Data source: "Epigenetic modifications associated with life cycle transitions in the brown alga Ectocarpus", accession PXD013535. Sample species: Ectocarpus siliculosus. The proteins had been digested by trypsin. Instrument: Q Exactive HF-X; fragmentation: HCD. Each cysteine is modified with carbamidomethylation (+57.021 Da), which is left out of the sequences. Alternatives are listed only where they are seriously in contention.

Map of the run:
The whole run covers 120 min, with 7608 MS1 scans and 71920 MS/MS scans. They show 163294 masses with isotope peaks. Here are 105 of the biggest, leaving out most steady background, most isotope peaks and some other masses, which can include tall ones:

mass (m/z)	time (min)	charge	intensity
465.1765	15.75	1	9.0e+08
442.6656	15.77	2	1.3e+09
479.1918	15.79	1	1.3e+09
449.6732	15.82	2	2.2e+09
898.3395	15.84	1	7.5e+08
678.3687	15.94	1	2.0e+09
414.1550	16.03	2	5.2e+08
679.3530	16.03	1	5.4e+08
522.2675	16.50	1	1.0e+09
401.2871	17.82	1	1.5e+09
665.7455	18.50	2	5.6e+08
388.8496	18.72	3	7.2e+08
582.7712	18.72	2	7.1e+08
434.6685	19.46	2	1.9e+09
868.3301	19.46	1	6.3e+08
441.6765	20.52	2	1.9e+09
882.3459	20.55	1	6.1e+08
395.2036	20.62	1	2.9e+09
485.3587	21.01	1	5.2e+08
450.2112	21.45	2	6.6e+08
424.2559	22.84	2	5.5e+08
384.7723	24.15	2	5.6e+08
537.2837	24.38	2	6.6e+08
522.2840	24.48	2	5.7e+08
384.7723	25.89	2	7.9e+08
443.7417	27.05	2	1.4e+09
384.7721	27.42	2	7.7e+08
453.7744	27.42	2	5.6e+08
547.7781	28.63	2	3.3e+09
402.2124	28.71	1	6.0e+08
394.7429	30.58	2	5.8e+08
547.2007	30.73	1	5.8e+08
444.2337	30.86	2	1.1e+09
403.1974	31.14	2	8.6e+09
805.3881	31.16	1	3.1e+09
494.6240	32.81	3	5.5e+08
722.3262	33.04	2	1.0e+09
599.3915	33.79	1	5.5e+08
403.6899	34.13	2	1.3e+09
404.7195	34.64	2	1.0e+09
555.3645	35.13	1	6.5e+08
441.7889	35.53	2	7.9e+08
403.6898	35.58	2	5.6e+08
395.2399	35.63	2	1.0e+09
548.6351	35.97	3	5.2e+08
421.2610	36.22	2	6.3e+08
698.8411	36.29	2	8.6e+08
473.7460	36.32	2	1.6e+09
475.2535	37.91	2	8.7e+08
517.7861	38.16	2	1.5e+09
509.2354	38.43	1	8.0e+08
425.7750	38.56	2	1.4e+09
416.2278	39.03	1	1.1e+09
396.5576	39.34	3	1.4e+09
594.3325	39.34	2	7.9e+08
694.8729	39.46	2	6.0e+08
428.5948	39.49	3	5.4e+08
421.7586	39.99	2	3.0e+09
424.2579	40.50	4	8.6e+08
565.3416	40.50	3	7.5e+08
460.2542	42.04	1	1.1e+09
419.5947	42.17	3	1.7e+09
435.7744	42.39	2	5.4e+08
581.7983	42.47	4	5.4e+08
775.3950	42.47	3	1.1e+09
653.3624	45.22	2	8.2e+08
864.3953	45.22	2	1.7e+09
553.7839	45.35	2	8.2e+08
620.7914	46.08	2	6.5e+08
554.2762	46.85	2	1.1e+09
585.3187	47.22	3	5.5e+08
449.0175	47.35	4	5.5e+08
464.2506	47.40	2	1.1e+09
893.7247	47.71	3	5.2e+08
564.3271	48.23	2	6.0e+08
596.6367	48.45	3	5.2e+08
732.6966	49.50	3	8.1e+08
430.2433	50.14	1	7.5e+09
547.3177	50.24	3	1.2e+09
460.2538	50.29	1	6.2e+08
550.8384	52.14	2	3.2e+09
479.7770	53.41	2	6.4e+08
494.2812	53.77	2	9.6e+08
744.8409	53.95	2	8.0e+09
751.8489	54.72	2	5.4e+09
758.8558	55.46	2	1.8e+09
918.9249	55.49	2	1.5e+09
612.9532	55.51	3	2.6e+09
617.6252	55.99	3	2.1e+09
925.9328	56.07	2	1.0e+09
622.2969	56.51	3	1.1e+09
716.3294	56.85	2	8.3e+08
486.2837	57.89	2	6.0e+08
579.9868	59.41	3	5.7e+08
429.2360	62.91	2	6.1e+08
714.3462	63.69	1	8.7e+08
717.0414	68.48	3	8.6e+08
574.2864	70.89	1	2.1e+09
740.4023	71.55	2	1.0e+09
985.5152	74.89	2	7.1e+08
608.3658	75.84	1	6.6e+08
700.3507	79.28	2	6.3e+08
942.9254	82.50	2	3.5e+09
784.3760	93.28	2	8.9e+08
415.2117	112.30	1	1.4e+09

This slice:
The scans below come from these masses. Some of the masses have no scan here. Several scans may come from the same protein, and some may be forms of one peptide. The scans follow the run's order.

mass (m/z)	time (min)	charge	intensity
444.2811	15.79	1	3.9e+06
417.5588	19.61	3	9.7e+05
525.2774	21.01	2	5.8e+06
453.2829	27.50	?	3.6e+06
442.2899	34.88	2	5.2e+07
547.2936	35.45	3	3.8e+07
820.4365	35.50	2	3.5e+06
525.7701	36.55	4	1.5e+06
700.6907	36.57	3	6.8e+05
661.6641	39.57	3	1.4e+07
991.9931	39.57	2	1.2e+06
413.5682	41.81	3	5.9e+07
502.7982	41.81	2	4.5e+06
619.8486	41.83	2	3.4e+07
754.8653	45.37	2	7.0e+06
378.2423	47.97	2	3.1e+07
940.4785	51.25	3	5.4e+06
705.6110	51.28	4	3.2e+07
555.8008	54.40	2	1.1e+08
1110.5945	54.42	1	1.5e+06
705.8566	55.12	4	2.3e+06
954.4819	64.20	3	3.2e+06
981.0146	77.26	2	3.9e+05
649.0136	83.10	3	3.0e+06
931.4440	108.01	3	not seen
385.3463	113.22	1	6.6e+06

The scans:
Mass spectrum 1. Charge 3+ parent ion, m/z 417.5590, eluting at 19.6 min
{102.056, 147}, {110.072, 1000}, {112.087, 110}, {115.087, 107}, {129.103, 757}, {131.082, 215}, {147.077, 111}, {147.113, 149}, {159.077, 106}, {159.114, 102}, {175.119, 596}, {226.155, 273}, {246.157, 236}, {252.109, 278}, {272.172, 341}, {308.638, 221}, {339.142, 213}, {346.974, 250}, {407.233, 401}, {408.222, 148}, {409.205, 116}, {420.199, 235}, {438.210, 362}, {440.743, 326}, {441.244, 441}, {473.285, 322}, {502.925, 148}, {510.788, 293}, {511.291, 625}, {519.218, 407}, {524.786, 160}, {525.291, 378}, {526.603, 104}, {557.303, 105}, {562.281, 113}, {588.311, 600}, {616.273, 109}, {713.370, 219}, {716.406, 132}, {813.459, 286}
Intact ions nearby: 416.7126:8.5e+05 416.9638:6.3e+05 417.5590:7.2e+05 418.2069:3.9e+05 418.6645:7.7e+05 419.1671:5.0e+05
Rank 1: HNSVPKDNIAR (0.99)
Protein: Uncharacterized protein (Esi_0009_0144, D8LTS7)
Matched peaks: y_1 = 175.119, y_2 = 246.157, y_4 = 473.285, y_5 = 588.311, y_6 = 716.406, y_7 = 813.459, y_7^2 = 407.233, y_10^2 = 557.303, b_2 = 252.109, b_3 = 339.142, b_4 = 438.210, b_4-H2O = 420.199, internal PK = 226.155, Imm-H = 110.072, Imm-R-NH3 = 112.087

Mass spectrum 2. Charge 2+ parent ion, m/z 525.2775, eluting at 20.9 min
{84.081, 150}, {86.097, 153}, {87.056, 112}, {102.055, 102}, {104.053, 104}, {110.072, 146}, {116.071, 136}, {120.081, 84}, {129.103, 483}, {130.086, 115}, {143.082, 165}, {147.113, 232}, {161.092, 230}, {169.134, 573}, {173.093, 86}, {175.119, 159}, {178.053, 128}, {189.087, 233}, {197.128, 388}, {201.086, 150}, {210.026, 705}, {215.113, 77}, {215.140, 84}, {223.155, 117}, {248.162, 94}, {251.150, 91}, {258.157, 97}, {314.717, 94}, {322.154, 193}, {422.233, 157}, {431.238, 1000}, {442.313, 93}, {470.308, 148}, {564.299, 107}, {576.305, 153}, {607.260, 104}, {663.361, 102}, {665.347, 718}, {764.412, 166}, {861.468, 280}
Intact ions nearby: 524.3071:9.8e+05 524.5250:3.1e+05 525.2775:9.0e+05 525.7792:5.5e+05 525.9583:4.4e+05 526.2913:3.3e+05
Rank 1: STPVTSSAATK (0.99)
Protein: Photosystem I reaction center subunit XI (psaL, D1J7C4)
Matched peaks: y_1 = 147.113, y_2 = 248.162, y_6 = 564.299, y_7 = 665.347, y_8 = 764.412, y_9 = 861.468, y_9^2 = 431.238, b_2 = 189.087, y_1-H2O = 129.103, y_1-NH3 = 130.086, y_9-H2O^2 = 422.233, a_2 = 161.092, Imm-K-NH3 = 84.081

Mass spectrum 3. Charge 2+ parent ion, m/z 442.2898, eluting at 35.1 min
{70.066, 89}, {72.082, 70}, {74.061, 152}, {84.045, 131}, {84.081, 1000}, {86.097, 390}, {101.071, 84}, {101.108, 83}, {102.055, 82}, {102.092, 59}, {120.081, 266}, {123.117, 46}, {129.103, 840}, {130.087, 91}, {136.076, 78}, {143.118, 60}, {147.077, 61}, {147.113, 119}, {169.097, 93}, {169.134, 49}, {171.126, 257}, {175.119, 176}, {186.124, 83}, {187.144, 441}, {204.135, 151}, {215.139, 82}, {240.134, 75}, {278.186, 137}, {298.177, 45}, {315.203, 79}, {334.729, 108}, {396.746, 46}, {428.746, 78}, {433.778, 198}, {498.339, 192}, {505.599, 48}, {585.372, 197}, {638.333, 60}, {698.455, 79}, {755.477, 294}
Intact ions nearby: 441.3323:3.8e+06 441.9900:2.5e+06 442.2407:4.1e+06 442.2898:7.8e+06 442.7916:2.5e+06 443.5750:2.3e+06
Rank 1: KGLSPLLR (0.99)
Protein: Photosystem I reaction center subunit XI (psaL, D1J7C4)
Matched peaks: y_1 = 175.119, y_4 = 498.339, y_5 = 585.372, y_6 = 698.455, y_7 = 755.477, b_2 = 186.124, b_2-NH3 = 169.097, a_1 = 101.108, parent-NH3^2 = 433.778, internal LSP = 298.177, Imm-P = 70.066, Imm-K-NH3 = 84.081, Imm-L/I = 86.097

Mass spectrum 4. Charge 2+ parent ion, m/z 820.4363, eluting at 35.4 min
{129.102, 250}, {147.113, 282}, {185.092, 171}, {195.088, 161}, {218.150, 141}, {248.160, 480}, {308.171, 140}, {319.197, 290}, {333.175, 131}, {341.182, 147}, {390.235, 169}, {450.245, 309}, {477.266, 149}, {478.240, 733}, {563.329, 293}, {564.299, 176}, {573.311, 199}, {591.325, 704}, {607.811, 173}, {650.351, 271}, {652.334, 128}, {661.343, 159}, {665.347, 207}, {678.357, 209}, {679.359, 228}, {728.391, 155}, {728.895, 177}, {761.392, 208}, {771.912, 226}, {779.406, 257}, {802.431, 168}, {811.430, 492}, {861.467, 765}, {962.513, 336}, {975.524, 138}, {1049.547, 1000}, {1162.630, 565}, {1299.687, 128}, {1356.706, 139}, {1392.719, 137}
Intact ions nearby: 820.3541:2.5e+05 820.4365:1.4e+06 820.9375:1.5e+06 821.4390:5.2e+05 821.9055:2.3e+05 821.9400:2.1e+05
Against scan 2, the neutral mass is about 590.32 Da heavier. Shared peaks include scan 2's y_1, y_2, y_6, y_7 and y_9. Shifted by that mass: scan 2's b_2 to 779.406 (b_8 here).
Rank 1: PSVGHLSTPVTSSAATK (0.99)
Protein: Photosystem I reaction center subunit XI (psaL, D1J7C4)
Matched peaks: y_1 = 147.113, y_2 = 248.160, y_3 = 319.197, y_4 = 390.235, y_5 = 477.266, y_6 = 564.299, y_7 = 665.347, y_9 = 861.467, y_10 = 962.513, y_11 = 1049.547, y_12 = 1162.630, y_13 = 1299.687, y_13^2 = 650.351, y_14 = 1356.706, y_15^2 = 728.391, y_16^2 = 771.912, b_2 = 185.092, b_4 = 341.182, b_5 = 478.240, b_6 = 591.325, b_7 = 678.357, b_8 = 779.406, b_10 = 975.524, b_14^2 = 661.343, b_15 = 1392.719, y_1-H2O = 129.102, b_6-H2O = 573.311, b_8-H2O = 761.392, b_14-H2O^2 = 652.334, a_5 = 450.245, a_6 = 563.329, parent-H2O^2 = 811.430, internal GH = 195.088, internal GHL = 308.171, y_15^2 iso1 = 728.895

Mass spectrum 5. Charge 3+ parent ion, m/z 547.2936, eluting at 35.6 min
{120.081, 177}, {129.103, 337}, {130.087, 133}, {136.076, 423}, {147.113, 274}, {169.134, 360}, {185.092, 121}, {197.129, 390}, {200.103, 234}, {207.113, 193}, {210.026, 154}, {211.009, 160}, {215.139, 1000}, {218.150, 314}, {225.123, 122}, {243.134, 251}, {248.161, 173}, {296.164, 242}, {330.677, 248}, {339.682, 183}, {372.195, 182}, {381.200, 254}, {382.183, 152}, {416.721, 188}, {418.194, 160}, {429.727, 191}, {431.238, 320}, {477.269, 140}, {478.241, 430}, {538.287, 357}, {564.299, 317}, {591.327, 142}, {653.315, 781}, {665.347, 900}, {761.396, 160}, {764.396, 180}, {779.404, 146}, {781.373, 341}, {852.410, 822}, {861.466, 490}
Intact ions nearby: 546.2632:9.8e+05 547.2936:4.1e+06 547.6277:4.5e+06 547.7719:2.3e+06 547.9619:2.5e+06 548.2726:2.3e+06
Same neutral mass as scan 4, in a different charge state and at about the same time. Recurring here: scan 4's b_6, b_8, y_1, y_2, y_5, y_6, y_7 and y_9.
Rank 1: PSVGHLSTPVTSSAATK (0.99)
Protein: Photosystem I reaction center subunit XI (psaL, D1J7C4)
Matched peaks: y_1 = 147.113, y_2 = 248.161, y_5 = 477.269, y_6 = 564.299, y_7 = 665.347, y_9 = 861.466, y_9^2 = 431.238, b_2 = 185.092, b_5 = 478.241, b_6 = 591.327, b_6^2 = 296.164, b_7^2 = 339.682, b_8 = 779.404, y_1-H2O = 129.103, y_1-NH3 = 130.087, b_7-H2O^2 = 330.677, b_8-H2O = 761.396, b_8-H2O^2 = 381.200, b_9-H2O^2 = 429.727, internal PV-CO = 169.134, internal PV = 197.129

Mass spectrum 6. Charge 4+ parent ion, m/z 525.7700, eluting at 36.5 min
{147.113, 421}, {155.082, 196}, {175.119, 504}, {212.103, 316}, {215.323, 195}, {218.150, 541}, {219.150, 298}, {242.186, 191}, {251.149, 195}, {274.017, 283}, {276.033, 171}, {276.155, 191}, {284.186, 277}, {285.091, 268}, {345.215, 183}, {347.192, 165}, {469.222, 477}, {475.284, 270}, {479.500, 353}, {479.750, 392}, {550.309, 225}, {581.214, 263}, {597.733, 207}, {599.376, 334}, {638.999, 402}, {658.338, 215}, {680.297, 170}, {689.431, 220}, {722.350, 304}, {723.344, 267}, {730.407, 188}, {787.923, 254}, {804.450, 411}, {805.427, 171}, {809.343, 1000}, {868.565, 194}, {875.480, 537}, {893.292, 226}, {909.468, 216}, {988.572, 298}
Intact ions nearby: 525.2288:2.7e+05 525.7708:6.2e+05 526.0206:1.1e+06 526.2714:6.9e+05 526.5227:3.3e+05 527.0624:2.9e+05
Rank 1: AGGPNEDTNKQLADTIKEAK (0.99)
Protein: Uncharacterized protein (Esi_0009_0144, D8LTS7)
Matched peaks: y_1 = 147.113, y_2 = 218.150, y_3 = 347.192, y_4 = 475.284, y_6 = 689.431, y_6^2 = 345.215, y_7 = 804.450, y_8 = 875.480, y_9 = 988.572, y_13^2 = 730.407, y_14^2 = 787.923, y_16^2 = 909.468, y_17^3 = 638.999, y_17^4 = 479.500, y_10-NH3^2 = 550.309, internal GGP = 212.103, y_17^4 iso1 = 479.750

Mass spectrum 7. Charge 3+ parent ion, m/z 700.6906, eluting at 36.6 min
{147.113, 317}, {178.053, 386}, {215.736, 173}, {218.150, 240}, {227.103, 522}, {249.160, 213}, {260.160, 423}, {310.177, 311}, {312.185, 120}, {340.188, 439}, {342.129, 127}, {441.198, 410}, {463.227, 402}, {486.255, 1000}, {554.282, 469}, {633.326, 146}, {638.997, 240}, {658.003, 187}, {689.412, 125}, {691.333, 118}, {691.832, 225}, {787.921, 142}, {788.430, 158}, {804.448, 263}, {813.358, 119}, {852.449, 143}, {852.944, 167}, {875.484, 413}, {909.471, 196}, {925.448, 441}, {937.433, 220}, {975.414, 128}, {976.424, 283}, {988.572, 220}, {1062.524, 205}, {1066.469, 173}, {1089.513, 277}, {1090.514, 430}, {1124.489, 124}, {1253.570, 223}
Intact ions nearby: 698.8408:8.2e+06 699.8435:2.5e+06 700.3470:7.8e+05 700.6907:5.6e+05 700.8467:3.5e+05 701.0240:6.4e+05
The same neutral mass as scan 6, at another charge and at about the same time. Shared peaks include that scan's y_1, y_2, y_7, y_8, y_9, y_14^2, y_16^2 and y_17^3.
Rank 1: AGGPNEDTNKQLADTIKEAK (0.90)
Protein: Uncharacterized protein (Esi_0009_0144, D8LTS7)
Matched peaks: y_1 = 147.113, y_2 = 218.150, y_6 = 689.412, y_7 = 804.448, y_8 = 875.484, y_9 = 988.572, y_14^2 = 787.921, y_15^2 = 852.449, y_16^2 = 909.471, y_17^3 = 638.997, y_18^3 = 658.003, y_14^2 iso1 = 788.430, y_15^2 iso1 = 852.944

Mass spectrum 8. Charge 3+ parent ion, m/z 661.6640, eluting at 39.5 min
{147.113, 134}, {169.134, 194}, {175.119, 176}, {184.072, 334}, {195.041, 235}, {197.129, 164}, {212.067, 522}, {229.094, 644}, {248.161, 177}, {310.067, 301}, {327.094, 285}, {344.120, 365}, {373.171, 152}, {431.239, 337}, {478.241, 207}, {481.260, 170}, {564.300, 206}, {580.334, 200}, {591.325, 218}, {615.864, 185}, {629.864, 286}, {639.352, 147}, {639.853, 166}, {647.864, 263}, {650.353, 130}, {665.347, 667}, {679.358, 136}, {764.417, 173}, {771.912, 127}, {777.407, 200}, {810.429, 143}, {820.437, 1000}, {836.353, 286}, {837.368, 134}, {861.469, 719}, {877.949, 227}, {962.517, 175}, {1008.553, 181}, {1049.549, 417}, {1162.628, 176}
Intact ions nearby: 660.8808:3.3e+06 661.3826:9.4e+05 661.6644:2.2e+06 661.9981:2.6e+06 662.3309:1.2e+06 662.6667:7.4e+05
Against scan 5, the neutral mass is about 343.11 Da heavier. Recurring here: that scan's y_1, y_2, y_6, y_7, y_9 and y_9^2.
Rank 1: NNDPSVGHLSTPVTSSAATK (0.99)
Protein: Photosystem I reaction center subunit XI (psaL, D1J7C4)
Matched peaks: y_1 = 147.113, y_2 = 248.161, y_6 = 564.300, y_7 = 665.347, y_8 = 764.417, y_9 = 861.469, y_9^2 = 431.239, y_10 = 962.517, y_11 = 1049.549, y_12 = 1162.628, y_13^2 = 650.353, y_16^2 = 771.912, y_17^2 = 820.437, y_18^2 = 877.949, b_2 = 229.094, b_3 = 344.120, b_2-NH3 = 212.067, b_3-NH3 = 327.094, internal PV-CO = 169.134, internal PV = 197.129, internal PSVGH = 478.241, internal PSVGHL = 591.325

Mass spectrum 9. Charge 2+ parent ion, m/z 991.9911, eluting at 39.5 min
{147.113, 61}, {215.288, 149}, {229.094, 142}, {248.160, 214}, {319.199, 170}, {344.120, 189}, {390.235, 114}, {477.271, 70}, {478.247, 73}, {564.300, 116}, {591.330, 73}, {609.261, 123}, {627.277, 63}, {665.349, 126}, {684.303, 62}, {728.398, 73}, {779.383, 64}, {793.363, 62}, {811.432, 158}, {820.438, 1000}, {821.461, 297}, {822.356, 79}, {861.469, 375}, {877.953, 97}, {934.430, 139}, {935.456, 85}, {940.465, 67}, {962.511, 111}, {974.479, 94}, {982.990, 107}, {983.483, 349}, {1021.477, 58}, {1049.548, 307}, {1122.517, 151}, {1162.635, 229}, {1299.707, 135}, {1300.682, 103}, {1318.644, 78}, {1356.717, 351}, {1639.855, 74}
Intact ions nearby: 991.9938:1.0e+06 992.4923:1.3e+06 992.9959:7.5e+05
Same neutral mass as scan 8, in a different charge state and at about the same time. Recurring here: scan 8's y_6, y_7, y_9, y_10, y_11, y_12, y_17^2 and y_18^2.
Rank 1: NNDPSVGHLSTPVTSSAATK (0.99)
Protein: Photosystem I reaction center subunit XI (psaL, D1J7C4)
Matched peaks: y_1 = 147.113, y_2 = 248.160, y_3 = 319.199, y_4 = 390.235, y_5 = 477.271, y_6 = 564.300, y_7 = 665.349, y_9 = 861.469, y_10 = 962.511, y_11 = 1049.548, y_12 = 1162.635, y_13 = 1299.707, y_14 = 1356.717, y_15^2 = 728.398, y_17 = 1639.855, y_17^2 = 820.438, y_18^2 = 877.953, b_2 = 229.094, b_3 = 344.120, b_6 = 627.277, b_7 = 684.303, b_9 = 934.430, b_10 = 1021.477, b_11 = 1122.517, b_13 = 1318.644, y_17-H2O^2 = 811.432, b_6-H2O = 609.261, parent-H2O^2 = 982.990, parent-NH3^2 = 983.483, internal PSVGHL = 591.330

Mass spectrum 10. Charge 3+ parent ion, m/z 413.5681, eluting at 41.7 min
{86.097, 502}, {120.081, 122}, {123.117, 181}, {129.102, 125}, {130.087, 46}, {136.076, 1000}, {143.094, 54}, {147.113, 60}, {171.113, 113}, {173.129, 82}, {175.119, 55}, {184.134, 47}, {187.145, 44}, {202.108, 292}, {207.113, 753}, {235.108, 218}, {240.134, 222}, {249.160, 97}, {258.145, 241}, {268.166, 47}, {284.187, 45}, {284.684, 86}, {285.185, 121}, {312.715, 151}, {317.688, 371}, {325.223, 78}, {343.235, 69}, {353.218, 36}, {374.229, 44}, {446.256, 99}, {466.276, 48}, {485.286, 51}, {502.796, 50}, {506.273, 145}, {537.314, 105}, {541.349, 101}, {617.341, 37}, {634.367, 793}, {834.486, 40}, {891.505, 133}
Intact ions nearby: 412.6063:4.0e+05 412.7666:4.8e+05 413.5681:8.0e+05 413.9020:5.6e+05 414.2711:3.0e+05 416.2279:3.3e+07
Rank 1: AYLGSLPAYRK (0.99)
Protein: Photosystem I reaction center subunit XI (psaL, D1J7C4)
Matched peaks: y_1 = 147.113, y_3 = 466.276, y_4 = 537.314, y_5 = 634.367, y_5^2 = 317.688, y_6^2 = 374.229, y_7 = 834.486, y_8 = 891.505, y_8^2 = 446.256, y_9^2 = 502.796, b_2 = 235.108, y_1-H2O = 129.102, y_1-NH3 = 130.087, y_5-NH3 = 617.341, a_2 = 207.113, internal LG = 171.113, internal LGS-H2O = 240.134, internal LGS = 258.145, Imm-L/I = 86.097, Imm-Y = 136.076

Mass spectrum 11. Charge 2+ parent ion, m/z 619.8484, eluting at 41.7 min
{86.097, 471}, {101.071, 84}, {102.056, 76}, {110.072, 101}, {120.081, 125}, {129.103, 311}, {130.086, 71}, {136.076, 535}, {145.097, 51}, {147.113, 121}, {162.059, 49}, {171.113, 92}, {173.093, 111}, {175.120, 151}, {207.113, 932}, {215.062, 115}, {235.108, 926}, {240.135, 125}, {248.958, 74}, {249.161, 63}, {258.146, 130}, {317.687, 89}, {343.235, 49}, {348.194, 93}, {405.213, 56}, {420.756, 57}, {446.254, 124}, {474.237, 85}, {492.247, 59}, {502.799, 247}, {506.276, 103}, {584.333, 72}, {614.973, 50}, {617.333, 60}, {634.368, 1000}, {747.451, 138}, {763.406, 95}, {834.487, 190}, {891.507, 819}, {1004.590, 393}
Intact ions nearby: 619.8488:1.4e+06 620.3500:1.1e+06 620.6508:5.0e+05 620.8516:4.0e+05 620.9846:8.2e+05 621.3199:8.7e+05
Same neutral mass as scan 10, at another charge and at about the same time. The peaks in common include that scan's b_2, y_1, y_5, y_5^2, y_7, y_8, y_8^2 and y_9^2.
Rank 1: AYLGSLPAYRK (0.99)
Protein: Photosystem I reaction center subunit XI (psaL, D1J7C4)
Matched peaks: y_1 = 147.113, y_5 = 634.368, y_5^2 = 317.687, y_6 = 747.451, y_7 = 834.487, y_8 = 891.507, y_8^2 = 446.254, y_9 = 1004.590, y_9^2 = 502.799, y_10^2 = 584.333, b_2 = 235.108, b_3 = 348.194, b_4 = 405.213, b_5 = 492.247, y_1-H2O = 129.103, y_1-NH3 = 130.086, b_5-H2O = 474.237, a_2 = 207.113, internal LG = 171.113, internal LGS-H2O = 240.135, internal LGS = 258.146, Imm-L/I = 86.097, Imm-Y = 136.076

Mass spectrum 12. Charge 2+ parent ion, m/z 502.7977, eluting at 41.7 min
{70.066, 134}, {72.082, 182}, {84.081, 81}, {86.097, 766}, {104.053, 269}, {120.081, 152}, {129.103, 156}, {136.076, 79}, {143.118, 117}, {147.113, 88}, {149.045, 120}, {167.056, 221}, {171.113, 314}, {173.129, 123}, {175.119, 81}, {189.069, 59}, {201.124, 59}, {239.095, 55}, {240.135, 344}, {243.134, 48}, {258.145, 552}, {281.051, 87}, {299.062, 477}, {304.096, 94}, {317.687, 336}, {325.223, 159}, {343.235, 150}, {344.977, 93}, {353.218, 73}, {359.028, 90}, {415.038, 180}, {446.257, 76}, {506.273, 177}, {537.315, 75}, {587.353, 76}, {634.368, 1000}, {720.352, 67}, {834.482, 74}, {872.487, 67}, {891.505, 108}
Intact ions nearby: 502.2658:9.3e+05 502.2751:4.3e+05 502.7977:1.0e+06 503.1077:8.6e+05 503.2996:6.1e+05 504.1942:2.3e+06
Against scan 11, this peptide measures about 234.10 Da lighter. The two peak together, so the shorter may have broken off the longer in the ion source. Shared peaks include scan 11's y_1, y_5, y_5^2, y_7, y_8 and y_8^2. Moved by the same mass: scan 11's b_4 to 171.113 (b_2 here), b_5 to 258.145 (b_3 here).
Rank 1: LGSLPAYRK (0.99)
Protein: Photosystem I reaction center subunit XI (psaL, D1J7C4)
Matched peaks: y_1 = 147.113, y_4 = 537.315, y_5 = 634.368, y_5^2 = 317.687, y_7 = 834.482, y_8 = 891.505, y_8^2 = 446.257, b_2 = 171.113, b_3 = 258.145, y_1-H2O = 129.103, b_3-H2O = 240.135, b_4-H2O = 353.218, a_2 = 143.118, internal SL-CO = 173.129, internal SL = 201.124, Imm-P = 70.066, Imm-K-NH3 = 84.081, Imm-L/I = 86.097, Imm-Y = 136.076

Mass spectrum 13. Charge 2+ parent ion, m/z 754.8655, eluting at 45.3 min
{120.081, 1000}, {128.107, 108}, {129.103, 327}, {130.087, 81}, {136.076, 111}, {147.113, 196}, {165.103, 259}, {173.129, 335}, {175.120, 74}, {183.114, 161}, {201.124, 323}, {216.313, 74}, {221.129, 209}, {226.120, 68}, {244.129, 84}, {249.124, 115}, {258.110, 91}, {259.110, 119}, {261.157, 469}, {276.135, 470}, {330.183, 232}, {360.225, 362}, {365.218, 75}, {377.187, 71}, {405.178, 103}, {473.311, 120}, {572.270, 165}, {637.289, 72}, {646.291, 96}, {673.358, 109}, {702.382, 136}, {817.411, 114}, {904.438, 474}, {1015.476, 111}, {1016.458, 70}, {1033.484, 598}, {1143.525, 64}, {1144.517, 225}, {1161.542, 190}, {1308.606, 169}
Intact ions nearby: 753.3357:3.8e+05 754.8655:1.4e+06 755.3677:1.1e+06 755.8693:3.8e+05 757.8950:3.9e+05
Rank 1: VTFQESDNDIVNK (0.99)
Protein: Photosystem I reaction center subunit XI (psaL, D1J7C4)
Matched peaks: y_1 = 147.113, y_2 = 261.157, y_3 = 360.225, y_4 = 473.311, y_6 = 702.382, y_7 = 817.411, y_8 = 904.438, y_9 = 1033.484, y_10 = 1161.542, y_11 = 1308.606, b_2 = 201.124, y_1-H2O = 129.103, y_1-NH3 = 130.087, y_2-NH3 = 244.129, y_9-H2O = 1015.476, y_9-NH3 = 1016.458, y_10-H2O = 1143.525, y_10-NH3 = 1144.517, y_10-H2O^2 = 572.270, y_11-NH3^2 = 646.291, b_2-H2O = 183.114, b_3-H2O = 330.183, a_2 = 173.129, internal TF-CO = 221.129, internal TF = 249.124, internal QE = 258.110, internal FQ = 276.135, internal FQE = 405.178, Imm-F = 120.081

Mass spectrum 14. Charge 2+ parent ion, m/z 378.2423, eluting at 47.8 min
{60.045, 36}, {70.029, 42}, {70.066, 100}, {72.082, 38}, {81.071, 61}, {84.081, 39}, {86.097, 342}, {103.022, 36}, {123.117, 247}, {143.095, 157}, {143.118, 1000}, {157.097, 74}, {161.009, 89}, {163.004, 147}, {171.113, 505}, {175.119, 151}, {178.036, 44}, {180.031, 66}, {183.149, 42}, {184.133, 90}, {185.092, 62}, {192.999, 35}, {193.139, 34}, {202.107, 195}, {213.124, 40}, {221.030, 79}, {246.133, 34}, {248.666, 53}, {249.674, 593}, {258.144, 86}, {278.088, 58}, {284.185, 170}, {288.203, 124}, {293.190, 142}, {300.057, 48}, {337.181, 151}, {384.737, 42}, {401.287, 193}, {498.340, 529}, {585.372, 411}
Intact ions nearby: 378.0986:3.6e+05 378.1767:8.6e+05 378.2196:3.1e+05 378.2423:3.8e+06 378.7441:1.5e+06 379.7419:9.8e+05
Compared with scan 3, the neutral mass is about 128.10 Da lighter. Shared peaks include scan 3's y_1, y_4 and y_5.
Rank 1: GLSPLLR (0.70)
Protein: Photosystem I reaction center subunit XI (psaL, D1J7C4), if the peptide is right
Matched peaks: y_1 = 175.119, y_2 = 288.203, y_3 = 401.287, y_4 = 498.340, y_4^2 = 249.674, y_5 = 585.372, y_5^2 = 293.190, b_2 = 171.113, b_3 = 258.144, y_5-H2O^2 = 284.185, a_2 = 143.118, internal SP-CO = 157.097, internal SP = 185.092, Imm-S = 60.045, Imm-P = 70.066, Imm-L/I = 86.097

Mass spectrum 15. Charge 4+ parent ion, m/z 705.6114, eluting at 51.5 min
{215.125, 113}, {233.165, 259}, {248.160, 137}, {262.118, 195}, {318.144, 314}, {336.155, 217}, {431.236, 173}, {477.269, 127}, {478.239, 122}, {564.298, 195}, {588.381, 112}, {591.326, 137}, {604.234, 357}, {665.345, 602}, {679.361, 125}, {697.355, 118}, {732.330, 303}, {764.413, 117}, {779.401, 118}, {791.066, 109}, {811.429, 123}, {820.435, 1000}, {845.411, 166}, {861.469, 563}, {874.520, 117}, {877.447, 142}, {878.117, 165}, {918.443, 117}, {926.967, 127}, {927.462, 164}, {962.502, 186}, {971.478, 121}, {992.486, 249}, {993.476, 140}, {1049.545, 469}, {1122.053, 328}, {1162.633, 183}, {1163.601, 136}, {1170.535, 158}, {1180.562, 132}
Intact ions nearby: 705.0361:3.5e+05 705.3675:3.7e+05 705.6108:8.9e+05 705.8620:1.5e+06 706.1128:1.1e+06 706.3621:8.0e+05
Compared with scan 8, the neutral mass is about 836.45 Da heavier. Recurring here: that scan's y_6, y_7, y_8, y_9, y_9^2, y_11, y_12 and y_17^2. Moved by the same mass: that scan's b_3 to 1180.562 (b_10 here).
Rank 1: TSFIKPYNNDPSVGHLSTPVTSSAATK (0.99)
Protein: Photosystem I reaction center subunit XI (psaL, D1J7C4)
Matched peaks: y_2 = 248.160, y_5 = 477.269, y_6 = 564.298, y_7 = 665.345, y_8 = 764.413, y_9 = 861.469, y_9^2 = 431.236, y_11 = 1049.545, y_12 = 1162.633, y_17^2 = 820.435, y_22^2 = 1122.053, y_23^3 = 791.066, b_3 = 336.155, b_10 = 1180.562, y_17-H2O^2 = 811.429, b_3-H2O = 318.144, b_18-NH3^2 = 971.478, internal PSVGH = 478.239, internal PSVGHL = 591.326, internal PYNND = 604.234

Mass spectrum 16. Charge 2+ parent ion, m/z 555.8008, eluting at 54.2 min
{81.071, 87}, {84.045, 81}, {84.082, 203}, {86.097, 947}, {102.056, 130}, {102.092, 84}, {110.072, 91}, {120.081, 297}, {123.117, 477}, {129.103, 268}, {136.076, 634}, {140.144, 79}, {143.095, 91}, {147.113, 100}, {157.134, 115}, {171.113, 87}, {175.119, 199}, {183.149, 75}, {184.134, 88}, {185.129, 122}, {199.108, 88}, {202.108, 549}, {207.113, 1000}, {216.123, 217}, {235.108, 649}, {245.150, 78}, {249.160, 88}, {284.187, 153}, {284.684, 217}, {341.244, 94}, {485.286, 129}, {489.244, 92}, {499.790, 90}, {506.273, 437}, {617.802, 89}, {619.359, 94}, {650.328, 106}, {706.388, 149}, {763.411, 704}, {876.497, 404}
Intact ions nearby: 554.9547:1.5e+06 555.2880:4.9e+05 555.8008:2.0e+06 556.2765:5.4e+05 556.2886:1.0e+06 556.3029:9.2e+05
Relative to scan 11, the neutral mass is about 128.10 Da lighter. The peaks in common include scan 11's b_2. Moved by the same mass: that scan's y_5 to 506.273 (y_4 here), y_6 to 619.359 (y_5 here), y_7 to 706.388 (y_6 here), y_8 to 763.411 (y_7 here), y_9 to 876.497 (y_8 here).
Rank 1: AYLGSLPAYR (0.99)
Protein: Photosystem I reaction center subunit XI (psaL, D1J7C4)
Matched peaks: y_1 = 175.119, y_4 = 506.273, y_5 = 619.359, y_6 = 706.388, y_7 = 763.411, y_8 = 876.497, b_2 = 235.108, y_4-NH3 = 489.244, a_2 = 207.113, internal LG = 171.113, Imm-L/I = 86.097, Imm-Y = 136.076

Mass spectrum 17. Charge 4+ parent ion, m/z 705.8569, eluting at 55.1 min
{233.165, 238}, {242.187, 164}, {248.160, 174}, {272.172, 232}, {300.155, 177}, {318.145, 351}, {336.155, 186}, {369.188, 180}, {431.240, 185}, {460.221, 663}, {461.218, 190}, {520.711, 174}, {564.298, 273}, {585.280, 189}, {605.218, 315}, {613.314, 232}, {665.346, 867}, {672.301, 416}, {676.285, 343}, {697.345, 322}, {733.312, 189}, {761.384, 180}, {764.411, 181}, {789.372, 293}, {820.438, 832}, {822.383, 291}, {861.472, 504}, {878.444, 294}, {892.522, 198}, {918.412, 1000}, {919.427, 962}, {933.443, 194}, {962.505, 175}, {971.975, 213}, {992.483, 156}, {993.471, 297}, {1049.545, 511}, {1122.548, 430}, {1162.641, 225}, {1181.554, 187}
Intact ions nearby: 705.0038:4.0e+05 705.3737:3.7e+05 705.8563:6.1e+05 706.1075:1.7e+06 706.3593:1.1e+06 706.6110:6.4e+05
Rank 1: TSFIKPYN[+0.9840]NDPSVGHLSTPVTSSAATK (0.40); else TSFIKPYNN[+0.9840]DPSVGHLSTPVTSSAATK (0.40)
Protein: Photosystem I reaction center subunit XI (psaL, D1J7C4)
Matched peaks under the best match: y_2 = 248.160, y_6 = 564.298, y_7 = 665.346, y_8 = 764.411, y_9 = 861.472, y_9^2 = 431.240, y_10 = 962.505, y_11 = 1049.545, y_12 = 1162.641, y_17^2 = 820.438, y_20^2 = 992.483, y_22^2 = 1122.548, b_3 = 336.155, b_10 = 1181.554, b_3-H2O = 318.145, b_18-NH3^2 = 971.975, internal IK = 242.187, internal PYN[+0.9840]ND = 605.218

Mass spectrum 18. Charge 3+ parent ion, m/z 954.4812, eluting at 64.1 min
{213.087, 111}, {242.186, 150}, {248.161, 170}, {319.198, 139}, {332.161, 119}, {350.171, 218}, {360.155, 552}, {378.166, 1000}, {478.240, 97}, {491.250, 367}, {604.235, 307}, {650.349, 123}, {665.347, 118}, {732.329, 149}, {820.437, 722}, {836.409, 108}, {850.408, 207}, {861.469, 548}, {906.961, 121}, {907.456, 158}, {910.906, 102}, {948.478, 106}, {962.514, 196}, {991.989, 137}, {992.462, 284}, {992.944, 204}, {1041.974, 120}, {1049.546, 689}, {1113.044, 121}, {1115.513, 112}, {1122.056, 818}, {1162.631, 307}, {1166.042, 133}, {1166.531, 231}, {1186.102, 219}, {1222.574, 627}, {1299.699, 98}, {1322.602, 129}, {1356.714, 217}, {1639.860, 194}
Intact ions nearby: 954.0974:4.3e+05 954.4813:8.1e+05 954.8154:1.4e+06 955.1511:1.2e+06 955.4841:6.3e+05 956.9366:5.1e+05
Compared with scan 15, the neutral mass is about 42.01 Da heavier. Shared peaks include scan 15's y_2, y_7, y_9, y_11, y_12, y_17^2 and y_22^2. Shifted by that mass: that scan's b_3 to 378.166, b_10 to 1222.574.
Rank 1: [+42.0106]-TSFIKPYNNDPSVGHLSTPVTSSAATK (0.99)
Protein: Photosystem I reaction center subunit XI (psaL, D1J7C4)
Matched peaks: y_2 = 248.161, y_3 = 319.198, y_7 = 665.347, y_9 = 861.469, y_10 = 962.514, y_11 = 1049.546, y_12 = 1162.631, y_13 = 1299.699, y_13^2 = 650.349, y_14 = 1356.714, y_17 = 1639.860, y_17^2 = 820.437, y_20^2 = 991.989, y_22^2 = 1122.056, y_23^2 = 1186.102, b_3 = 378.166, b_4 = 491.250, b_10 = 1222.574, b_15^2 = 850.408, y_22-H2O^2 = 1113.044, b_2-H2O = 213.087, b_3-H2O = 360.155, a_3 = 350.171, parent-H2O^3 = 948.478, internal IK = 242.186, internal PSVGH = 478.240, internal PYNND = 604.235

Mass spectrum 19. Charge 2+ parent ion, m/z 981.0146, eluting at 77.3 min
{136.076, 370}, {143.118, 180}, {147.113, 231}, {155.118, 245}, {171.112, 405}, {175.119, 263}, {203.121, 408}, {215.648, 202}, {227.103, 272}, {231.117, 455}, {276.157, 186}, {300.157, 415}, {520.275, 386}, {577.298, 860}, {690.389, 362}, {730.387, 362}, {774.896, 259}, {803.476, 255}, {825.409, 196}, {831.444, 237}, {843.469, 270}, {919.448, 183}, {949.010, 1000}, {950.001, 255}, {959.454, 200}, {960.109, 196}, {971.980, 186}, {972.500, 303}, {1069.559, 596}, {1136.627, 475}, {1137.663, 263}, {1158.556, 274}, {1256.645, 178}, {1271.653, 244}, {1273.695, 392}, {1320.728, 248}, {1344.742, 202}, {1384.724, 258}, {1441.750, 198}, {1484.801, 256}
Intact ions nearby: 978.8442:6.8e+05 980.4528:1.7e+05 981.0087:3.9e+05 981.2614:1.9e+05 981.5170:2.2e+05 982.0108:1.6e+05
Rank 1: GLEIGM[+15.9949]AHGYLLLGPFEK (0.99)
Protein: Photosystem I reaction center subunit XI (psaL, D1J7C4)
Matched peaks: y_1 = 147.113, y_2 = 276.157, y_4 = 520.275, y_5 = 577.298, y_6 = 690.389, y_7 = 803.476, y_10 = 1136.627, y_11 = 1273.695, y_12 = 1344.742, y_14^2 = 774.896, y_15^2 = 831.444, b_2 = 171.112, b_3 = 300.157, b_8 = 825.409, b_11 = 1158.556, b_12 = 1271.653, b_13 = 1384.724, b_14 = 1441.750, y_11-NH3 = 1256.645, y_14-CH4SO = 1484.801, b_13-CH4SO = 1320.728, a_2 = 143.118, parent-CH4SO^2 = 949.010, parent-NH3^2 = 972.500, Imm-Y = 136.076

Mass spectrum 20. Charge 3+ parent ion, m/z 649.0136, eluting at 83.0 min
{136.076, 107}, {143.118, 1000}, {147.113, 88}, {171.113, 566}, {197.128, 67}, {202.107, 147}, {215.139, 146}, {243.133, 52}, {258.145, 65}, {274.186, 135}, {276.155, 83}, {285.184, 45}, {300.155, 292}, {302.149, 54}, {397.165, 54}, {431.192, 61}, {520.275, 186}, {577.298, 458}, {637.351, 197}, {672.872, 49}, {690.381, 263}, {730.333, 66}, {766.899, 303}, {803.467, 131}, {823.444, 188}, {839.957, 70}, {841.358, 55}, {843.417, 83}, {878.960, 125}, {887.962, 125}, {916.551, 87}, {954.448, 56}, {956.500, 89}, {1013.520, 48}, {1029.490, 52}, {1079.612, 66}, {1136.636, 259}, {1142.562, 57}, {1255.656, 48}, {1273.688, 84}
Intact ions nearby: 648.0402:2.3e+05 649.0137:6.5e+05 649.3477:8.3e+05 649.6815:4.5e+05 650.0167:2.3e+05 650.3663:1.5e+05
Against scan 19, the neutral mass is about 16.00 Da lighter. Shared peaks include that scan's y_1, y_2, y_4, y_5, y_6, y_7, y_10 and y_11. Moved by the same mass, divided by the ion's charge: that scan's b_11 to 1142.562, b_12 to 1255.656, y_14^2 to 766.899, y_15^2 to 823.444.
Rank 1: GLEIGMAHGYLLLGPFEK (0.99)
Protein: Photosystem I reaction center subunit XI (psaL, D1J7C4)
Matched peaks: y_1 = 147.113, y_2 = 276.155, y_4 = 520.275, y_5 = 577.298, y_6 = 690.381, y_7 = 803.467, y_8 = 916.551, y_9 = 1079.612, y_10 = 1136.636, y_11 = 1273.688, y_11^2 = 637.351, y_12^2 = 672.872, y_14^2 = 766.899, y_15^2 = 823.444, y_16^2 = 887.962, b_2 = 171.113, b_3 = 300.155, b_10 = 1029.490, b_11 = 1142.562, b_12 = 1255.656, y_2-H2O = 258.145, y_16-H2O^2 = 878.960, a_2 = 143.118, internal LE-CO = 215.139, internal LE = 243.133, internal GPF = 302.149, internal GMAH = 397.165, internal GPFE = 431.192, Imm-Y = 136.076

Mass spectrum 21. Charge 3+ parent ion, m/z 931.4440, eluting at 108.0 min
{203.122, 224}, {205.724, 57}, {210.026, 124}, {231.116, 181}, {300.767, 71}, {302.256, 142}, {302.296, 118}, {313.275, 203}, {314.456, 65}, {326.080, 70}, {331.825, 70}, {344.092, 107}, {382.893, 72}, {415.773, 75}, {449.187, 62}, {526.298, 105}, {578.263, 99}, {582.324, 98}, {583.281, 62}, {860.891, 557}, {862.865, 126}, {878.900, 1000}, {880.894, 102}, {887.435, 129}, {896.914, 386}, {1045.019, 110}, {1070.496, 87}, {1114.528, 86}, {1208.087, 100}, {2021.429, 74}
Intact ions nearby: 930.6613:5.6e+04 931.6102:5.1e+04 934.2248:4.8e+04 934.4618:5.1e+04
Rank 1: unassigned

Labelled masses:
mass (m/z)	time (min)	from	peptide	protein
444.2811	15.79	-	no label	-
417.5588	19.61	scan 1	HNSVPKDNIAR	Uncharacterized protein (D8LTS7)
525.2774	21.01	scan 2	STPVTSSAATK	psaL
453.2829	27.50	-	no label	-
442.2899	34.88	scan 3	KGLSPLLR	psaL
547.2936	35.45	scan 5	PSVGHLSTPVTSSAATK	psaL
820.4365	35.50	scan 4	PSVGHLSTPVTSSAATK	psaL
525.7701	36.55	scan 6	AGGPNEDTNKQLADTIKEAK	Uncharacterized protein (D8LTS7)
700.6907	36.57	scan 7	AGGPNEDTNKQLADTIKEAK	Uncharacterized protein (D8LTS7)
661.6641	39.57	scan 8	NNDPSVGHLSTPVTSSAATK	psaL
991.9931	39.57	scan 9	NNDPSVGHLSTPVTSSAATK	psaL
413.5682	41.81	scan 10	AYLGSLPAYRK	psaL
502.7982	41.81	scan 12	LGSLPAYRK	psaL
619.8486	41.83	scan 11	AYLGSLPAYRK	psaL
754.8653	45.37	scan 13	VTFQESDNDIVNK	psaL
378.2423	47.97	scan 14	GLSPLLR (uncertain)	psaL, if the peptide is right
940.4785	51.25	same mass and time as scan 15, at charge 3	TSFIKPYNNDPSVGHLSTPVTSSAATK	psaL
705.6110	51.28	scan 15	TSFIKPYNNDPSVGHLSTPVTSSAATK	psaL
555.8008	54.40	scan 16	AYLGSLPAYR	psaL
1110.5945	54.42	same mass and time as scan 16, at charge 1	AYLGSLPAYR	psaL
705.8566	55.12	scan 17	TSFIKPYN[+0.9840]NDPSVGHLSTPVTSSAATK (site uncertain)	psaL
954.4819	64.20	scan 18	[+42.0106]-TSFIKPYNNDPSVGHLSTPVTSSAATK	psaL
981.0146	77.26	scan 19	GLEIGM[+15.9949]AHGYLLLGPFEK	psaL
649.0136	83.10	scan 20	GLEIGMAHGYLLLGPFEK	psaL
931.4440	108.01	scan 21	no label	-
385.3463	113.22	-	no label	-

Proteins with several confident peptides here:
- Scans 1, 6 and 7: 2 peptides of Uncharacterized protein (Esi_0009_0144, D8LTS7). These scans cover residues 105-135 of its 306 residues.
- Scans 2, 3, 4, 5, 8, 9, 10, 11, 12, 13, 15, 16, 17, 18, 19 and 20: 10 peptides of Photosystem I reaction center subunit XI (psaL, D1J7C4). These scans cover residues 2-64 and 99-111 of its 147 residues. Scan 14 may belong here too.